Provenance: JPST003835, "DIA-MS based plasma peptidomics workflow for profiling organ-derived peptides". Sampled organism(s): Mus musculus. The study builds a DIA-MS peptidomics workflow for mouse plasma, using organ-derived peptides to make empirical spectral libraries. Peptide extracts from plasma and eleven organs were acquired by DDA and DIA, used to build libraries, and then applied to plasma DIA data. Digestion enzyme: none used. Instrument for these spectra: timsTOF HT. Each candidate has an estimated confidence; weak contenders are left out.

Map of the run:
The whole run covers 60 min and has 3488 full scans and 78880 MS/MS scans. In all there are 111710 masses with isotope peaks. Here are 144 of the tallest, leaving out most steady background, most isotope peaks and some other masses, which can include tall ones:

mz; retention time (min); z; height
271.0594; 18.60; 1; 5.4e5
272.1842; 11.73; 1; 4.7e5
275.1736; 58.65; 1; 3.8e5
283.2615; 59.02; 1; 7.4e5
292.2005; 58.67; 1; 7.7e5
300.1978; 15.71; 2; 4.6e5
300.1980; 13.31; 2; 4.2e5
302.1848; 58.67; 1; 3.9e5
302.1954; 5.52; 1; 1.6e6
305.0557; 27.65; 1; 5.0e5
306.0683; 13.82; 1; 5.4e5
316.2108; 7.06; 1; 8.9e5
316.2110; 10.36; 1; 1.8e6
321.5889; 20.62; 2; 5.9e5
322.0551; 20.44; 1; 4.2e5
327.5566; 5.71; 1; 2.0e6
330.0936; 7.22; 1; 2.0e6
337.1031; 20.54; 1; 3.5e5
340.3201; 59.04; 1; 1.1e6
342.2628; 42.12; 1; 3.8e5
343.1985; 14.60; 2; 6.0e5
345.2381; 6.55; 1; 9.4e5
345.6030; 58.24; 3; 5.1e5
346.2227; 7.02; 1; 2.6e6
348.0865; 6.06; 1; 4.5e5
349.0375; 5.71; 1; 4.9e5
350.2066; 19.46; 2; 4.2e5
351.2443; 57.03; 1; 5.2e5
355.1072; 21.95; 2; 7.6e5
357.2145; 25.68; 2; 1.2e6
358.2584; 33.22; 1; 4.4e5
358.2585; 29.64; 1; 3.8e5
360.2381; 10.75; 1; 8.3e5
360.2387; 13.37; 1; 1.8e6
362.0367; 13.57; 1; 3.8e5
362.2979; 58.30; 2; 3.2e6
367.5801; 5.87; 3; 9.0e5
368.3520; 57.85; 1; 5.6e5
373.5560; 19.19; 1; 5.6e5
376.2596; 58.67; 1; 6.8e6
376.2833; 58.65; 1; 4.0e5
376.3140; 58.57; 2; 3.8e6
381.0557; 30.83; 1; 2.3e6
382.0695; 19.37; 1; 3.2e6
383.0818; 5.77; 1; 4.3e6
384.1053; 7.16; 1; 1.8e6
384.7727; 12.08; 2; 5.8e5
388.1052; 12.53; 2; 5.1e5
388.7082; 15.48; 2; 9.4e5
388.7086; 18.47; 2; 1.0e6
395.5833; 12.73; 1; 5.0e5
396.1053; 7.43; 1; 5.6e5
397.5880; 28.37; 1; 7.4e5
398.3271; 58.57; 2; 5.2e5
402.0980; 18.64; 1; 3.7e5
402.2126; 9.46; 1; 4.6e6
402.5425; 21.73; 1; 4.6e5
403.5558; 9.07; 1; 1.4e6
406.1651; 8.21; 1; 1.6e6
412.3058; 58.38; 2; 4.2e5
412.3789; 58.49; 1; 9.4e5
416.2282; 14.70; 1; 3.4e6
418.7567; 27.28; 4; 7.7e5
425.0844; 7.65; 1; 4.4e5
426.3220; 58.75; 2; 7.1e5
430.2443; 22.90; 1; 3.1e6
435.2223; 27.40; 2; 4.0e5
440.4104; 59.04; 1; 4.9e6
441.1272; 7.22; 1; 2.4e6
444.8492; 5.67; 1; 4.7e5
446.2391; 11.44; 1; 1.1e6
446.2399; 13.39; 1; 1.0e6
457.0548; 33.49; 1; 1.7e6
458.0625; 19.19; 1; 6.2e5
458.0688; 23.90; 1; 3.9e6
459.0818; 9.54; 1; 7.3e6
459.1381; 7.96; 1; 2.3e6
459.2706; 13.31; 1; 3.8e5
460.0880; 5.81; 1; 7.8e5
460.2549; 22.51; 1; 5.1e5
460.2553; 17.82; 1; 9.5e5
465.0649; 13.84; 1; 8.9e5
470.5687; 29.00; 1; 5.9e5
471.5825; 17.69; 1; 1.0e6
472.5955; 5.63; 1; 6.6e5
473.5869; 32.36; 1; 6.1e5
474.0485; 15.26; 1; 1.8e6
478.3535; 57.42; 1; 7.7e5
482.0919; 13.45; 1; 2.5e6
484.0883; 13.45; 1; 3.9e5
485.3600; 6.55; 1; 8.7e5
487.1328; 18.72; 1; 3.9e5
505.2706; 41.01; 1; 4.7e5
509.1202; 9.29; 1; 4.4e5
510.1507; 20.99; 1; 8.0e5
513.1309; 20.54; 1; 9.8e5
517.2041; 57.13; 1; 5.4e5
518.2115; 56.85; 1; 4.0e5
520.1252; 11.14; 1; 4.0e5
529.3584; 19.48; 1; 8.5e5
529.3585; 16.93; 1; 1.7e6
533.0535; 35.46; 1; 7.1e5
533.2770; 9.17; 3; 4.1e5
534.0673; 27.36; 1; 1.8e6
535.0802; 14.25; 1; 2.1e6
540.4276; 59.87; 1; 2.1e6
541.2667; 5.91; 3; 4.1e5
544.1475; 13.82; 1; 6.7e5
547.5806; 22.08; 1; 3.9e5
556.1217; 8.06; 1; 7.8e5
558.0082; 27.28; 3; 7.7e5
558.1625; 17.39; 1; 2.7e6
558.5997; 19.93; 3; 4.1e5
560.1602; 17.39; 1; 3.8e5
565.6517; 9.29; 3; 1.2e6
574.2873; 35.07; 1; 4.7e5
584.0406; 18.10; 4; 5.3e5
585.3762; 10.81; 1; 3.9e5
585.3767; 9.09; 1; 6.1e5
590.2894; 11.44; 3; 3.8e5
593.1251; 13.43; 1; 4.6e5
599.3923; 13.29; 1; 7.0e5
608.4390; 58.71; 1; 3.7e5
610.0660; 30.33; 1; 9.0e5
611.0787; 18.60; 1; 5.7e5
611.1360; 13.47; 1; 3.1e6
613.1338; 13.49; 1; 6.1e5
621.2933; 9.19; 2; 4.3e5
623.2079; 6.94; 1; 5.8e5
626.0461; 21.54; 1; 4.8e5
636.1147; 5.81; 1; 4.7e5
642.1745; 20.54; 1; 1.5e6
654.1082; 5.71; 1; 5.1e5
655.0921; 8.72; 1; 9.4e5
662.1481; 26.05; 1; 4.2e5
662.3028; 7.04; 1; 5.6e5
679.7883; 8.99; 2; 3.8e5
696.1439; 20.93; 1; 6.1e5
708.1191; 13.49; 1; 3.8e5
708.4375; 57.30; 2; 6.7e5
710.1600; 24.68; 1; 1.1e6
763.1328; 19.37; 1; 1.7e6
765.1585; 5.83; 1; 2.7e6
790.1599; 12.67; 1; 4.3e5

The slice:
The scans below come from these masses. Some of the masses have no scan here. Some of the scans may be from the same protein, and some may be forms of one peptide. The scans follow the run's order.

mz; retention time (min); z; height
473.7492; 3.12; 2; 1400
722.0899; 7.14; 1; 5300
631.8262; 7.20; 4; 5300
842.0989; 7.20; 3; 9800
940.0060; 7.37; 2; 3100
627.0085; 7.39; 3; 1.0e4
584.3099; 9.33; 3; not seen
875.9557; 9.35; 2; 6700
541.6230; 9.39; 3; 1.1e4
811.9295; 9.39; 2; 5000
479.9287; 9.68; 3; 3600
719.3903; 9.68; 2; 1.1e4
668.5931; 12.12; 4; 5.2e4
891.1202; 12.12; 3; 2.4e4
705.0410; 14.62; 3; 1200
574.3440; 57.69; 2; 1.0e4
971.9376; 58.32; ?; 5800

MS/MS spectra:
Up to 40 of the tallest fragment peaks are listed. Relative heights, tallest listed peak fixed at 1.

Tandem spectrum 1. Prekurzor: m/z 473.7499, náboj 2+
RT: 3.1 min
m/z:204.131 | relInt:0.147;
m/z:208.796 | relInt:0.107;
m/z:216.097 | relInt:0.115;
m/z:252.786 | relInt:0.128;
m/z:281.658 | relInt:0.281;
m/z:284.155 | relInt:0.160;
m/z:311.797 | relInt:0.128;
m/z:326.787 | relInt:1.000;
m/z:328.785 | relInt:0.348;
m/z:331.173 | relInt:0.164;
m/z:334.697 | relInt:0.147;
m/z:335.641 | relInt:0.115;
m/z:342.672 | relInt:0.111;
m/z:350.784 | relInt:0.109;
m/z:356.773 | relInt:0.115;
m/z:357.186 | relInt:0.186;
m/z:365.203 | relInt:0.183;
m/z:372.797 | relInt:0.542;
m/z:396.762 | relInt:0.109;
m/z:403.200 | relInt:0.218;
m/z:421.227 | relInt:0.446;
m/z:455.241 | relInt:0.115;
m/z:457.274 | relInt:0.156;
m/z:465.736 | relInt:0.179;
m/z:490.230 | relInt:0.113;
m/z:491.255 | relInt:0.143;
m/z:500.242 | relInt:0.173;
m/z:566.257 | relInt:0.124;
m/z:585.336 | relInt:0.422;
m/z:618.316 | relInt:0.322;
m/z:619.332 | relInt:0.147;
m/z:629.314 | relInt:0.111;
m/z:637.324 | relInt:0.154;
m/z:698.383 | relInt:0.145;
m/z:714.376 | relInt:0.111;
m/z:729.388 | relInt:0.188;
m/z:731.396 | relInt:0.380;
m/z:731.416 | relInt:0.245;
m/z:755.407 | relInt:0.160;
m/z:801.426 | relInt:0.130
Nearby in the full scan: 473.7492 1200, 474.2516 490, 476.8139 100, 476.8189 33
Candidate: SQLKSQGAQ [80%]
Marked peaks: 216.097 -> b2, 365.203 -> b7^2, 403.200 -> y4, 421.227 -> y8-18^2, 457.274 -> b4, 490.230 -> y5, 618.316 -> y6, 714.376 -> y7-17, 729.388 -> b7, 731.396 -> y7

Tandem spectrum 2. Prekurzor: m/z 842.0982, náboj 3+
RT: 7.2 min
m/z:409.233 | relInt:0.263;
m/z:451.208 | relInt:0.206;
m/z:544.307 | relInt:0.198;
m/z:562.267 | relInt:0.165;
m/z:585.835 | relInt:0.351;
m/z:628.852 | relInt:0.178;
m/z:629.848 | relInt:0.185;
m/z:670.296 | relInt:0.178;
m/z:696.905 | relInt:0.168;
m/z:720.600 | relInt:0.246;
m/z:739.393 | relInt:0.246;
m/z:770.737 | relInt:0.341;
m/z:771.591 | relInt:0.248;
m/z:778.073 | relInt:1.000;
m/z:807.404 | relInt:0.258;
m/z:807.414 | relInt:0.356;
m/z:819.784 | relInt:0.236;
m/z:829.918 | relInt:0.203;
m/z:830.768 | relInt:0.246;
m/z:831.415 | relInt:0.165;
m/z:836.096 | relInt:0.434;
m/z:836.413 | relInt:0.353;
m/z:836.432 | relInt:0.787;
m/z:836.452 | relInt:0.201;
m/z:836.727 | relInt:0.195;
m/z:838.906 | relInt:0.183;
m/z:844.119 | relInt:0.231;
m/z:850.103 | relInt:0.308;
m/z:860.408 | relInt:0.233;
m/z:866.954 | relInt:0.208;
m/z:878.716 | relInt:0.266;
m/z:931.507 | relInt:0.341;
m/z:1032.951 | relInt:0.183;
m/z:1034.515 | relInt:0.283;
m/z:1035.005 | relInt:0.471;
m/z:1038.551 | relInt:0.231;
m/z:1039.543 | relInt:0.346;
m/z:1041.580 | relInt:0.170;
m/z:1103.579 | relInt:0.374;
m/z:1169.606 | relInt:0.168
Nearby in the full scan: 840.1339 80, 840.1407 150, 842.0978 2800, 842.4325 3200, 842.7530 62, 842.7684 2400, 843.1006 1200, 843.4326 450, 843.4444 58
Candidate: SQLKSQGAQLKSYGQQKSQQQSS [90%]
Marked peaks: 544.307 -> b5, 628.852 -> b12^2, 836.096 -> prec-18^3, 836.413 -> prec-17^3, 836.432 -> prec-18^3+i, 866.954 -> b16^2, 1034.515 -> y19^2, 1038.551 -> b19^2, 1041.580 -> b10

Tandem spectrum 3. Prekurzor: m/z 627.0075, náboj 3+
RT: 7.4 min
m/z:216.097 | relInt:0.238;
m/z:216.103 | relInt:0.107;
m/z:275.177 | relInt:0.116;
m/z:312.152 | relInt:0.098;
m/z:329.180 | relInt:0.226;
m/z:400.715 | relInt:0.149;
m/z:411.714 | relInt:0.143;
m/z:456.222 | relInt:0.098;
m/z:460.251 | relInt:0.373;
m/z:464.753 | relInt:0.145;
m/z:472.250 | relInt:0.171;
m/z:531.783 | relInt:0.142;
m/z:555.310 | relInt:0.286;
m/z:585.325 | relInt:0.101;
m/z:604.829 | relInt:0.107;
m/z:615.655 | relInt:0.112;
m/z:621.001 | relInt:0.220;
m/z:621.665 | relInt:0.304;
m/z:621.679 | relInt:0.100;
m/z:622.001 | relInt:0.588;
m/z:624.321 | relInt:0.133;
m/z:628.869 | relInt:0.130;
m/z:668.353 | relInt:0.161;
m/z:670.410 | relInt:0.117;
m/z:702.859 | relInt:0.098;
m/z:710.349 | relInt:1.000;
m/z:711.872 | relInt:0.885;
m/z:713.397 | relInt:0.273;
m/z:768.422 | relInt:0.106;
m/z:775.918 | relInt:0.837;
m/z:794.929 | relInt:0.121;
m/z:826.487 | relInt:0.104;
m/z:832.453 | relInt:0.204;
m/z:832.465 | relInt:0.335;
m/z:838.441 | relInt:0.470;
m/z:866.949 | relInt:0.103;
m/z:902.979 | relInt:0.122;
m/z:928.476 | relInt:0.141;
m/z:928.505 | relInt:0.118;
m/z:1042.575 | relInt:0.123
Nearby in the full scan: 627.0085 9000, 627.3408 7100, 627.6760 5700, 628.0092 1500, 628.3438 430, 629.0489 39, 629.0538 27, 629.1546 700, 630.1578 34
Candidate: SQLKSQGAQLKSYGQQK [99%]
Marked peaks: 216.097 -> b2, 275.177 -> y2, 312.152 -> b3-17, 329.180 -> b3, 400.715 -> b8^2, 460.251 -> y4, 464.753 -> b9^2, 531.783 -> y9-17^2, 555.310 -> y15^3, 585.325 -> b11^2, 621.001 -> prec-18^3, 668.353 -> y12^2, 702.859 -> y13-18^2, 710.349 -> y6, 711.872 -> y13^2, 775.918 -> y14^2, 832.465 -> y15^2, 838.441 -> y7, 866.949 -> b16^2, 928.476 -> b9

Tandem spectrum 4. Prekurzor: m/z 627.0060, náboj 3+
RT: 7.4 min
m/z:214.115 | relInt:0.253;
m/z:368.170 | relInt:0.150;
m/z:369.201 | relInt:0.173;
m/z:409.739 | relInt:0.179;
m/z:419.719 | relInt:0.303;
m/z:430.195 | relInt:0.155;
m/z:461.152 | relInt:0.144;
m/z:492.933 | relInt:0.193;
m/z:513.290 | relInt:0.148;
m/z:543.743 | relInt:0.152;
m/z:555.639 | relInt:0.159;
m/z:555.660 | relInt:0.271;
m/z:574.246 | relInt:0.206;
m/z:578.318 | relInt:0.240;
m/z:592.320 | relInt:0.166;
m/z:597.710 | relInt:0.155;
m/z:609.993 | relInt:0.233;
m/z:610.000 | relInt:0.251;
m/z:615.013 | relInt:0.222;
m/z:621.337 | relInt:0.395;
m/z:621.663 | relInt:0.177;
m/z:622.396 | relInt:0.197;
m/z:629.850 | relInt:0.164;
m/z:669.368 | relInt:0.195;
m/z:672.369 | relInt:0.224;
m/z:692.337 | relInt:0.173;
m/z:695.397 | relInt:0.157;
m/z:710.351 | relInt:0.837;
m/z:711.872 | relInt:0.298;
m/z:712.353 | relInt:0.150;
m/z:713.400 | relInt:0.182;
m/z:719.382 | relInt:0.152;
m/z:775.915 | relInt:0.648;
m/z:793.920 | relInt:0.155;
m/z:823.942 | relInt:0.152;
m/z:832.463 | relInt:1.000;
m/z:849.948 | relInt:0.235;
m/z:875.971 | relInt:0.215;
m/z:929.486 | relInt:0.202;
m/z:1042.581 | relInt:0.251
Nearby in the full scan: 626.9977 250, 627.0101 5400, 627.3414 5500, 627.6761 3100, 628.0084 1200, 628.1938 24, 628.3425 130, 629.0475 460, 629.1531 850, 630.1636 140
Same precursor as scan 3 and at about the same time. Shared peaks include that scan's y6, y13^2, y14^2 and y15^2.
Candidate: SQLKSQGAQLKSYGQQK [90%]
Marked peaks: 419.719 -> y7^2, 621.337 -> prec-17^3, 672.369 -> b6, 692.337 -> y6-18, 710.351 -> y6, 711.872 -> y13^2, 712.353 -> b7-17, 775.915 -> y14^2, 793.920 -> b15-18^2, 823.942 -> y15-17^2, 832.463 -> y15^2

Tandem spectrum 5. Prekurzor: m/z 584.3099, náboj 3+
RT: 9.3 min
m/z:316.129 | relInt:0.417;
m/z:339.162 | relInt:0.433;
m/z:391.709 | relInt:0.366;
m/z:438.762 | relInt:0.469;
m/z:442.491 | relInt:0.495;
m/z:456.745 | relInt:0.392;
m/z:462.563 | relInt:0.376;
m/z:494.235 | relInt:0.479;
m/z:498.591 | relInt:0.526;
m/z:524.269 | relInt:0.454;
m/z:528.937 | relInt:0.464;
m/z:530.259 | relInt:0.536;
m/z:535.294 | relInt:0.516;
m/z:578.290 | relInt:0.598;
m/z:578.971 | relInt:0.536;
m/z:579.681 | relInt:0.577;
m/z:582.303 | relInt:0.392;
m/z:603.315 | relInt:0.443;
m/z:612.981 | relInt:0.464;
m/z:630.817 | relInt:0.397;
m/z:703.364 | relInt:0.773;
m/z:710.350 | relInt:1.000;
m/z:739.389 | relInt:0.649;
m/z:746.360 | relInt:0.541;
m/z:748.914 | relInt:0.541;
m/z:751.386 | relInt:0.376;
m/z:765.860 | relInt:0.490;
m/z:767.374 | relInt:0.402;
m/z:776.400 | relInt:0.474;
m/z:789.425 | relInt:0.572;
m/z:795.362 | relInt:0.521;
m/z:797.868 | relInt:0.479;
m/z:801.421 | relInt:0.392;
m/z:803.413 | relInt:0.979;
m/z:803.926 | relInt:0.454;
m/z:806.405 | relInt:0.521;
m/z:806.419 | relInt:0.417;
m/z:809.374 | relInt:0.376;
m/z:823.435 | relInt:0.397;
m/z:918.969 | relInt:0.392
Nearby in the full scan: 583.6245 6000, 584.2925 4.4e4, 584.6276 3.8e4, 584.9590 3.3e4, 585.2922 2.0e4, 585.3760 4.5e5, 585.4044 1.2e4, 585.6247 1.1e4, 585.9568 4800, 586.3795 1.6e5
Candidate: SQLKSQGAQLKSYGQQ [60%]
Marked peaks: 391.709 -> b8-18^2, 703.364 -> y13-17^2, 710.350 -> y6, 806.405 -> y7-17, 823.435 -> y7

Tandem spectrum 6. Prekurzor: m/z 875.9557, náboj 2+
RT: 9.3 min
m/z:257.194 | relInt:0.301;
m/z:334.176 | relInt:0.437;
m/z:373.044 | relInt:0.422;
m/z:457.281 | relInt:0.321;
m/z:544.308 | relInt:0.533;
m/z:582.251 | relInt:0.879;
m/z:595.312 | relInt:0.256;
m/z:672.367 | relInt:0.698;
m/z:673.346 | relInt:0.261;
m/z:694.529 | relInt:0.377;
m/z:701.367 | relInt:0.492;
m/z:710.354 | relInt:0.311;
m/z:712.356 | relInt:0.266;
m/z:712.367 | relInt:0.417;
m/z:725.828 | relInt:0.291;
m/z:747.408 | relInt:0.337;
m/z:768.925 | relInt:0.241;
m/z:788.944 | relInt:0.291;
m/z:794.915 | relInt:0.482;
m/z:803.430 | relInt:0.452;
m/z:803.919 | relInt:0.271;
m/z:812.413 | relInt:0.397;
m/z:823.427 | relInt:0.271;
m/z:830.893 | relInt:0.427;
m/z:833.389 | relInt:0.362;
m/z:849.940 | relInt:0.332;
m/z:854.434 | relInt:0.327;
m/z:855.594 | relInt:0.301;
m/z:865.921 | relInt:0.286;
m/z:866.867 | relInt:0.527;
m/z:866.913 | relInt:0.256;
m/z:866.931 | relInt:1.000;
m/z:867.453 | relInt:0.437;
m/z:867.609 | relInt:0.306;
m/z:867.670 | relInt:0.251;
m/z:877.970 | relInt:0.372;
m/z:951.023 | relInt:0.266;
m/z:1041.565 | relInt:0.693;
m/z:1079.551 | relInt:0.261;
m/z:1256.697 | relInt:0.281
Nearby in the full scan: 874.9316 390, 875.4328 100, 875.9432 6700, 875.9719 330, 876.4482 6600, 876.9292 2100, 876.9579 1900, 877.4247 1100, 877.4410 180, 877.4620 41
Candidate: SQLKSQGAQLKSYGQQ [90%]
Marked peaks: 457.281 -> b4, 544.308 -> b5, 582.251 -> y5, 595.312 -> y11-18^2, 672.367 -> b6, 701.367 -> b13-18^2, 710.354 -> y6, 712.367 -> b7-17, 823.427 -> y7, 867.453 -> prec-17^2, 1041.565 -> b10, 1079.551 -> y10, 1256.697 -> b12

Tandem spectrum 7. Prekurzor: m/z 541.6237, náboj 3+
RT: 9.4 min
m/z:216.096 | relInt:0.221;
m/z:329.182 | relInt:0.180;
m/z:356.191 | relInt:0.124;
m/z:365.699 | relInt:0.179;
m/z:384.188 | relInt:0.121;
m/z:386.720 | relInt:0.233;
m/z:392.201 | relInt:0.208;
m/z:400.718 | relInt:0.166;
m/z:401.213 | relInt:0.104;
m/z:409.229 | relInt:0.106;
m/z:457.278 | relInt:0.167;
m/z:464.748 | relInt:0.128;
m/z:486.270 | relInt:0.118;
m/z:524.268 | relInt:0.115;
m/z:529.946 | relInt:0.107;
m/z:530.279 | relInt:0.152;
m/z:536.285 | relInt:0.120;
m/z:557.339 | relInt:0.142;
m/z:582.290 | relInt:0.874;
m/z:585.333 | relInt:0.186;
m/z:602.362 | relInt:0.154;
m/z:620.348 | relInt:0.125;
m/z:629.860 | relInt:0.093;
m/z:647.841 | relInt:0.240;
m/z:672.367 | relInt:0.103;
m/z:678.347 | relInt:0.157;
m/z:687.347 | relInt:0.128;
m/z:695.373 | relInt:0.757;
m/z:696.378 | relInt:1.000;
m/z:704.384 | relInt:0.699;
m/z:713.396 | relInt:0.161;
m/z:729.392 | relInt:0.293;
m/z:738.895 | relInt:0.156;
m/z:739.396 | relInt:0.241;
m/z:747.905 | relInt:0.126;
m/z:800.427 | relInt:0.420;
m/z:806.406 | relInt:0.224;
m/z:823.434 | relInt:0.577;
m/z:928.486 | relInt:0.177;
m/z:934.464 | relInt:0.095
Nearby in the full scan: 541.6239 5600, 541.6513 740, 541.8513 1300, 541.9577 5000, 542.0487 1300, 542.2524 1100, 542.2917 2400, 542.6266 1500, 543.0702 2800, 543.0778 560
Against scan 6, this peptide measures about 128.05 Da lighter. Recurring here: that scan's b4 and b6. Shifted by that mass: that scan's y7 to 695.373 (y6 here).
Candidate: SQLKSQGAQLKSYGQ [99%]
Marked peaks: 216.096 -> b2, 329.182 -> b3, 356.191 -> b7-18^2, 392.201 -> b8-17^2, 400.718 -> b8^2, 401.213 -> int(KSQG), 457.278 -> b4, 464.748 -> b9^2, 582.290 -> y5, 585.333 -> b11^2, 647.841 -> y12^2, 672.367 -> b6, 678.347 -> y6-17, 695.373 -> y6, 704.384 -> y13^2, 729.392 -> b7, 738.895 -> b14^2, 739.396 -> b14^2+i, 800.427 -> b8, 806.406 -> y7-17, 823.434 -> y7, 928.486 -> b9, 934.464 -> y9-17

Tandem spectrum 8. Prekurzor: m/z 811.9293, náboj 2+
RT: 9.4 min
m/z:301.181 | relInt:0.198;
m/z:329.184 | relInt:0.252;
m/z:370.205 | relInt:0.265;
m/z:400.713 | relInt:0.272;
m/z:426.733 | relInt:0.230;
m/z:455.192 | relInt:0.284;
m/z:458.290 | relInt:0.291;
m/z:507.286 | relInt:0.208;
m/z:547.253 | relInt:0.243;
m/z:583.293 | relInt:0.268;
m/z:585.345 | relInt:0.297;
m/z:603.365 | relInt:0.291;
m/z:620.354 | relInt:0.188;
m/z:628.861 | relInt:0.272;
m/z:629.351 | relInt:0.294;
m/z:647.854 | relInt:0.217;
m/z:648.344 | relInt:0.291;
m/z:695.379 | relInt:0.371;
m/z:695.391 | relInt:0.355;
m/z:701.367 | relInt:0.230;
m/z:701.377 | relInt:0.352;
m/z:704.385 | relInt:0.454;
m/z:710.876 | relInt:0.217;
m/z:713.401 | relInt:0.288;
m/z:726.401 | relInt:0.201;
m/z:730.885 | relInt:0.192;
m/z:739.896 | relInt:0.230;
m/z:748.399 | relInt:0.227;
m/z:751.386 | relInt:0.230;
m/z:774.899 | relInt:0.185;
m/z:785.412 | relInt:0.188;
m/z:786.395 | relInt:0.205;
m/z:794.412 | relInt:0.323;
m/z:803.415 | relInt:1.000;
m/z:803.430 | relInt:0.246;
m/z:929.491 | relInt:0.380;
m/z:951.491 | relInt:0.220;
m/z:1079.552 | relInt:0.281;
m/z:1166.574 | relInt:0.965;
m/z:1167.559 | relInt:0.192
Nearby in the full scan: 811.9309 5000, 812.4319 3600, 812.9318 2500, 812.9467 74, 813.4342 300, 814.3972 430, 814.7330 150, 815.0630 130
The same neutral mass as scan 7, at another charge and at about the same time. The peaks in common include that scan's b3, b8^2, b11^2, y6, y12^2 and y13^2.
Candidate: SQLKSQGAQLKSYGQ [99%]
Marked peaks: 301.181 -> a3, 329.184 -> b3, 400.713 -> b8^2, 585.345 -> b11^2, 628.861 -> b12^2, 647.854 -> y12^2, 695.379 -> y6, 701.377 -> b13-18^2, 704.385 -> y13^2, 803.415 -> prec-17^2, 951.491 -> y9, 1079.552 -> y10, 1166.574 -> y11

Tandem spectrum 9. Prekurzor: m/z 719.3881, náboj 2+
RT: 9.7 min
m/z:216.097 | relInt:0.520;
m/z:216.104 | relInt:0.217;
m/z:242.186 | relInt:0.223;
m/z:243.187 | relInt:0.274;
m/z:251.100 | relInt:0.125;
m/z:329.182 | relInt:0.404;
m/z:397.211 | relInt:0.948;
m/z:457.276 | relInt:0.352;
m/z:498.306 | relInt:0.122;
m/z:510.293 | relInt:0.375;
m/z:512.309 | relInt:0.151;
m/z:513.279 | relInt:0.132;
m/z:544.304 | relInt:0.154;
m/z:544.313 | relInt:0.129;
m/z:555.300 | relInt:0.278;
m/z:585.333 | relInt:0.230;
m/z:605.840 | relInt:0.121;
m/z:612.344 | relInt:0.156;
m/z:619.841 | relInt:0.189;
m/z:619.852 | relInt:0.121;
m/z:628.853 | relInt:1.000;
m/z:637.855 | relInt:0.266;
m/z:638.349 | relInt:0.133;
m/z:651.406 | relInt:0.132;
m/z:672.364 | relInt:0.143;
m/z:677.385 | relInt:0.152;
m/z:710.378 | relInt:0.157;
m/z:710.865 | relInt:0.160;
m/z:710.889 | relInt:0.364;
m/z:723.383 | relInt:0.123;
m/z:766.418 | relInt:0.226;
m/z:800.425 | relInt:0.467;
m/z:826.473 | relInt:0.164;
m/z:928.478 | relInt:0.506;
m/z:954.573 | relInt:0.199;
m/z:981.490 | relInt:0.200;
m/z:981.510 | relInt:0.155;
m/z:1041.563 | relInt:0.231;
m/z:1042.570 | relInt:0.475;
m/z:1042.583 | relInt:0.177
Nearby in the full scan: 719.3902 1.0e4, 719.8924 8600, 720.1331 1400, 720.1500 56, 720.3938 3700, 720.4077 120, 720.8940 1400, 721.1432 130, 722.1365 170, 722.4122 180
Compared with scan 8, the neutral mass is about 185.08 Da lighter. Recurring here: that scan's b3, b11^2 and b12^2. Shifted by that mass, divided by the ion's charge: scan 8's y6 to 510.293 (y4 here), y9 to 766.418 (y7 here), y11 to 981.490 (y9 here), y12^2 to 555.300 (y10^2 here).
Candidate: SQLKSQGAQLKSY [99%]
Marked peaks: 216.097 -> b2, 242.186 -> int(LK), 251.100 -> y2-18, 329.182 -> b3, 397.211 -> y3, 457.276 -> b4, 510.293 -> y4, 544.313 -> b5, 555.300 -> y10^2, 585.333 -> b11^2, 619.852 -> b12-18^2, 628.853 -> b12^2, 638.349 -> y5, 672.364 -> b6, 710.378 -> prec-18^2, 710.865 -> prec-17^2, 766.418 -> y7, 800.425 -> b8, 928.478 -> b9, 981.490 -> y9, 1041.563 -> b10

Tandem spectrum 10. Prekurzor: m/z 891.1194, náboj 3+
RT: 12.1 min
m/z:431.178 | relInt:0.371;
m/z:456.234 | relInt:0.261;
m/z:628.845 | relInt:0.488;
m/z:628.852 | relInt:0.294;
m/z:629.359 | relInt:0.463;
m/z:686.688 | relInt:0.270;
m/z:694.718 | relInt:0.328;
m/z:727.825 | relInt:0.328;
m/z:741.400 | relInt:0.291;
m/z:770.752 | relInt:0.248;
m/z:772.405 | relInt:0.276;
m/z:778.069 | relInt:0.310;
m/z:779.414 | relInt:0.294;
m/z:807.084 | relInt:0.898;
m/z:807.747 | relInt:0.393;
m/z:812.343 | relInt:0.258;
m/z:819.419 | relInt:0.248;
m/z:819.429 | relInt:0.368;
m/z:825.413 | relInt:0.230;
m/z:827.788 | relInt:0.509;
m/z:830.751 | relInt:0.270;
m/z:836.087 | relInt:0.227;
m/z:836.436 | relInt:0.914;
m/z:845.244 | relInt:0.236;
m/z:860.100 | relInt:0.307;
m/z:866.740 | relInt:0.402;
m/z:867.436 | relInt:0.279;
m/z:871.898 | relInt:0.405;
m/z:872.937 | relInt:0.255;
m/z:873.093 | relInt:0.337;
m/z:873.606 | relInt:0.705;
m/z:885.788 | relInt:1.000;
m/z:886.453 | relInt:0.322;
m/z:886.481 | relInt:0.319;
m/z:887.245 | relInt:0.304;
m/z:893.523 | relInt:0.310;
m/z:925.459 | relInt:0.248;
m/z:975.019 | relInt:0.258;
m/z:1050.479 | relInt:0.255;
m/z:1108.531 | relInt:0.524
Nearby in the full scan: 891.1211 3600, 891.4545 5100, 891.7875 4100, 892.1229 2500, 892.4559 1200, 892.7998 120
Candidate: SQLKSQGAQLKSYGQQKSQQQSSF [60%]
Marked peaks: 456.234 -> b9-17^2, 628.852 -> b12^2, 819.419 -> y22^3, 1050.479 -> y9-17

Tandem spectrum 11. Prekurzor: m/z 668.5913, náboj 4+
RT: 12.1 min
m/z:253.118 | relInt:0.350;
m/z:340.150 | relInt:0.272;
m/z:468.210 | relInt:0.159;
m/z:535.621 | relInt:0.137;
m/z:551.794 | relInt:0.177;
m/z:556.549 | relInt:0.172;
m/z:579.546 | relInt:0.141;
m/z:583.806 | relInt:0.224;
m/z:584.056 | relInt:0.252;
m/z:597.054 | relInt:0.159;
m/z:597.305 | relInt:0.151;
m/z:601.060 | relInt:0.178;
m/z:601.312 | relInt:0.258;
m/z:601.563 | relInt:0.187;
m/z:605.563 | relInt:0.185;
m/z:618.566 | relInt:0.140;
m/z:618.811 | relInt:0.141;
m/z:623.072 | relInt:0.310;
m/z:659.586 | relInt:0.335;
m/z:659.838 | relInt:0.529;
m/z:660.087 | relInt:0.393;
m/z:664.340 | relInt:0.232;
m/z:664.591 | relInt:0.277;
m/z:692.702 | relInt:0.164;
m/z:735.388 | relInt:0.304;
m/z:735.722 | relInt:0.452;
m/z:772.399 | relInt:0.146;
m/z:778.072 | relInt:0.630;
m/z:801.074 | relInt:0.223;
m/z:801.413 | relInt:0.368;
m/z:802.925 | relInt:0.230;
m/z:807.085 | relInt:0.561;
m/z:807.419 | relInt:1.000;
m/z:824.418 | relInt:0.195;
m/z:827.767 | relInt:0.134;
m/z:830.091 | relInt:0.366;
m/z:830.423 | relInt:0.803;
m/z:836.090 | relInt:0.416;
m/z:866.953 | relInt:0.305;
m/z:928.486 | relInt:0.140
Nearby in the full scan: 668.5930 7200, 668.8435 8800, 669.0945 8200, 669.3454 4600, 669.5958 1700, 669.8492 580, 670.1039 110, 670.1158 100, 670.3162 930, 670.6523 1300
Candidate: SQLKSQGAQLKSYGQQKSQQQSSF [90%]
Marked peaks: 253.118 -> y2, 340.150 -> y3, 468.210 -> y4, 535.621 -> b15^3, 664.340 -> prec-17^4, 664.591 -> prec-17^4+i, 692.702 -> b19^3, 735.388 -> b20^3, 735.722 -> b20^3+i, 778.072 -> b21^3, 802.925 -> b15^2, 807.085 -> b22^3, 807.419 -> b22^3+i, 836.090 -> b23^3, 866.953 -> b16^2, 928.486 -> b9

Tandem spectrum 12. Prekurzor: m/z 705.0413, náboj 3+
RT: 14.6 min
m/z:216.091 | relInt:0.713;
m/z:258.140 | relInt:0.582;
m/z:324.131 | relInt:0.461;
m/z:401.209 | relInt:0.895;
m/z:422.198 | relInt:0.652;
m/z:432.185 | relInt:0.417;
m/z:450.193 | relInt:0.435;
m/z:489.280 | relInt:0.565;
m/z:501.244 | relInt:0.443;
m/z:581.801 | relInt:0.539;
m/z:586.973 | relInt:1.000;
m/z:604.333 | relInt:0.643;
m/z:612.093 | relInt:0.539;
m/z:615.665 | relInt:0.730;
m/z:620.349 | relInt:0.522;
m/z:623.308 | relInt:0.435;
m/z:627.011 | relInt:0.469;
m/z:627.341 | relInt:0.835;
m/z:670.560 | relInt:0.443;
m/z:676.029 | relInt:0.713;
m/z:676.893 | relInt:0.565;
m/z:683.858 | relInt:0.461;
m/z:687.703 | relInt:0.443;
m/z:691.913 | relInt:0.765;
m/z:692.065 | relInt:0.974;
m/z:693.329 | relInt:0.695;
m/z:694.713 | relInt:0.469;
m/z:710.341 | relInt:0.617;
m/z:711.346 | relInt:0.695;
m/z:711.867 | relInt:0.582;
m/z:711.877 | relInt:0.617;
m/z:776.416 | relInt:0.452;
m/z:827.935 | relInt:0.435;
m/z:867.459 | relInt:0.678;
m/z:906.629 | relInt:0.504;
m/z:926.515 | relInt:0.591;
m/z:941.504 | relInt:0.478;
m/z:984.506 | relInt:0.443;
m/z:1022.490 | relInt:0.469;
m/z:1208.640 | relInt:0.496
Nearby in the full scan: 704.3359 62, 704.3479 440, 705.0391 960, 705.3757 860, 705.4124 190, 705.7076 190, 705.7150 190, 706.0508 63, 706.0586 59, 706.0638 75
Against scan 3, the neutral mass is about 234.10 Da heavier. Shared peaks include scan 3's y6 and y13^2. Shifted by that mass, divided by the ion's charge: that scan's b2 to 450.193 (b4 here), b9^2 to 581.801 (b11^2 here).
Candidate: SFSQLKSQGAQLKSYGQQK [90%]
Marked peaks: 258.140 -> y2-17, 401.209 -> int(KSQG), 422.198 -> a4, 432.185 -> b4-18, 450.193 -> b4, 581.801 -> b11^2, 604.333 -> y11^2, 623.308 -> y5, 693.329 -> y6-17, 710.341 -> y6, 711.867 -> y13^2

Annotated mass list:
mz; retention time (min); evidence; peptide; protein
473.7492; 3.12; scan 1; SQLKSQGAQ (uncertain); Semg1, if the peptide is right
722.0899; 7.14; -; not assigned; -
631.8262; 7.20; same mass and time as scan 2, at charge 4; SQLKSQGAQLKSYGQQKSQQQSS; Semg1
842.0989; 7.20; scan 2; SQLKSQGAQLKSYGQQKSQQQSS; Semg1
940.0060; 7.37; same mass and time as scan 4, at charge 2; SQLKSQGAQLKSYGQQK; Semg1
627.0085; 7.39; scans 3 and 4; SQLKSQGAQLKSYGQQK; Semg1
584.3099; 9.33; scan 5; SQLKSQGAQLKSYGQQ (uncertain); Semg1, if the peptide is right
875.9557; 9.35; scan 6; SQLKSQGAQLKSYGQQ; Semg1
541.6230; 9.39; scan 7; SQLKSQGAQLKSYGQ; Semg1
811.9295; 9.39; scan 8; SQLKSQGAQLKSYGQ; Semg1
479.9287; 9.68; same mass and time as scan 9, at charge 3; SQLKSQGAQLKSY; Semg1
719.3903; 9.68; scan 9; SQLKSQGAQLKSY; Semg1
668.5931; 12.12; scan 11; SQLKSQGAQLKSYGQQKSQQQSSF; Semg1
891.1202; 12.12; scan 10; SQLKSQGAQLKSYGQQKSQQQSSF (uncertain); Semg1, if the peptide is right
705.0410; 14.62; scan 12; SFSQLKSQGAQLKSYGQQK; Semg1
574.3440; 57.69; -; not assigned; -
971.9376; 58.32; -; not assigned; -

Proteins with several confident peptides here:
- Scans 2, 3, 4, 6, 7, 8, 9, 11 and 12: 7 peptides of Svs2 protein (Semg1, Q3B802). These scans cover residues 229-254 of its 409 residues. Scans 1, 5 and 10 may belong here too.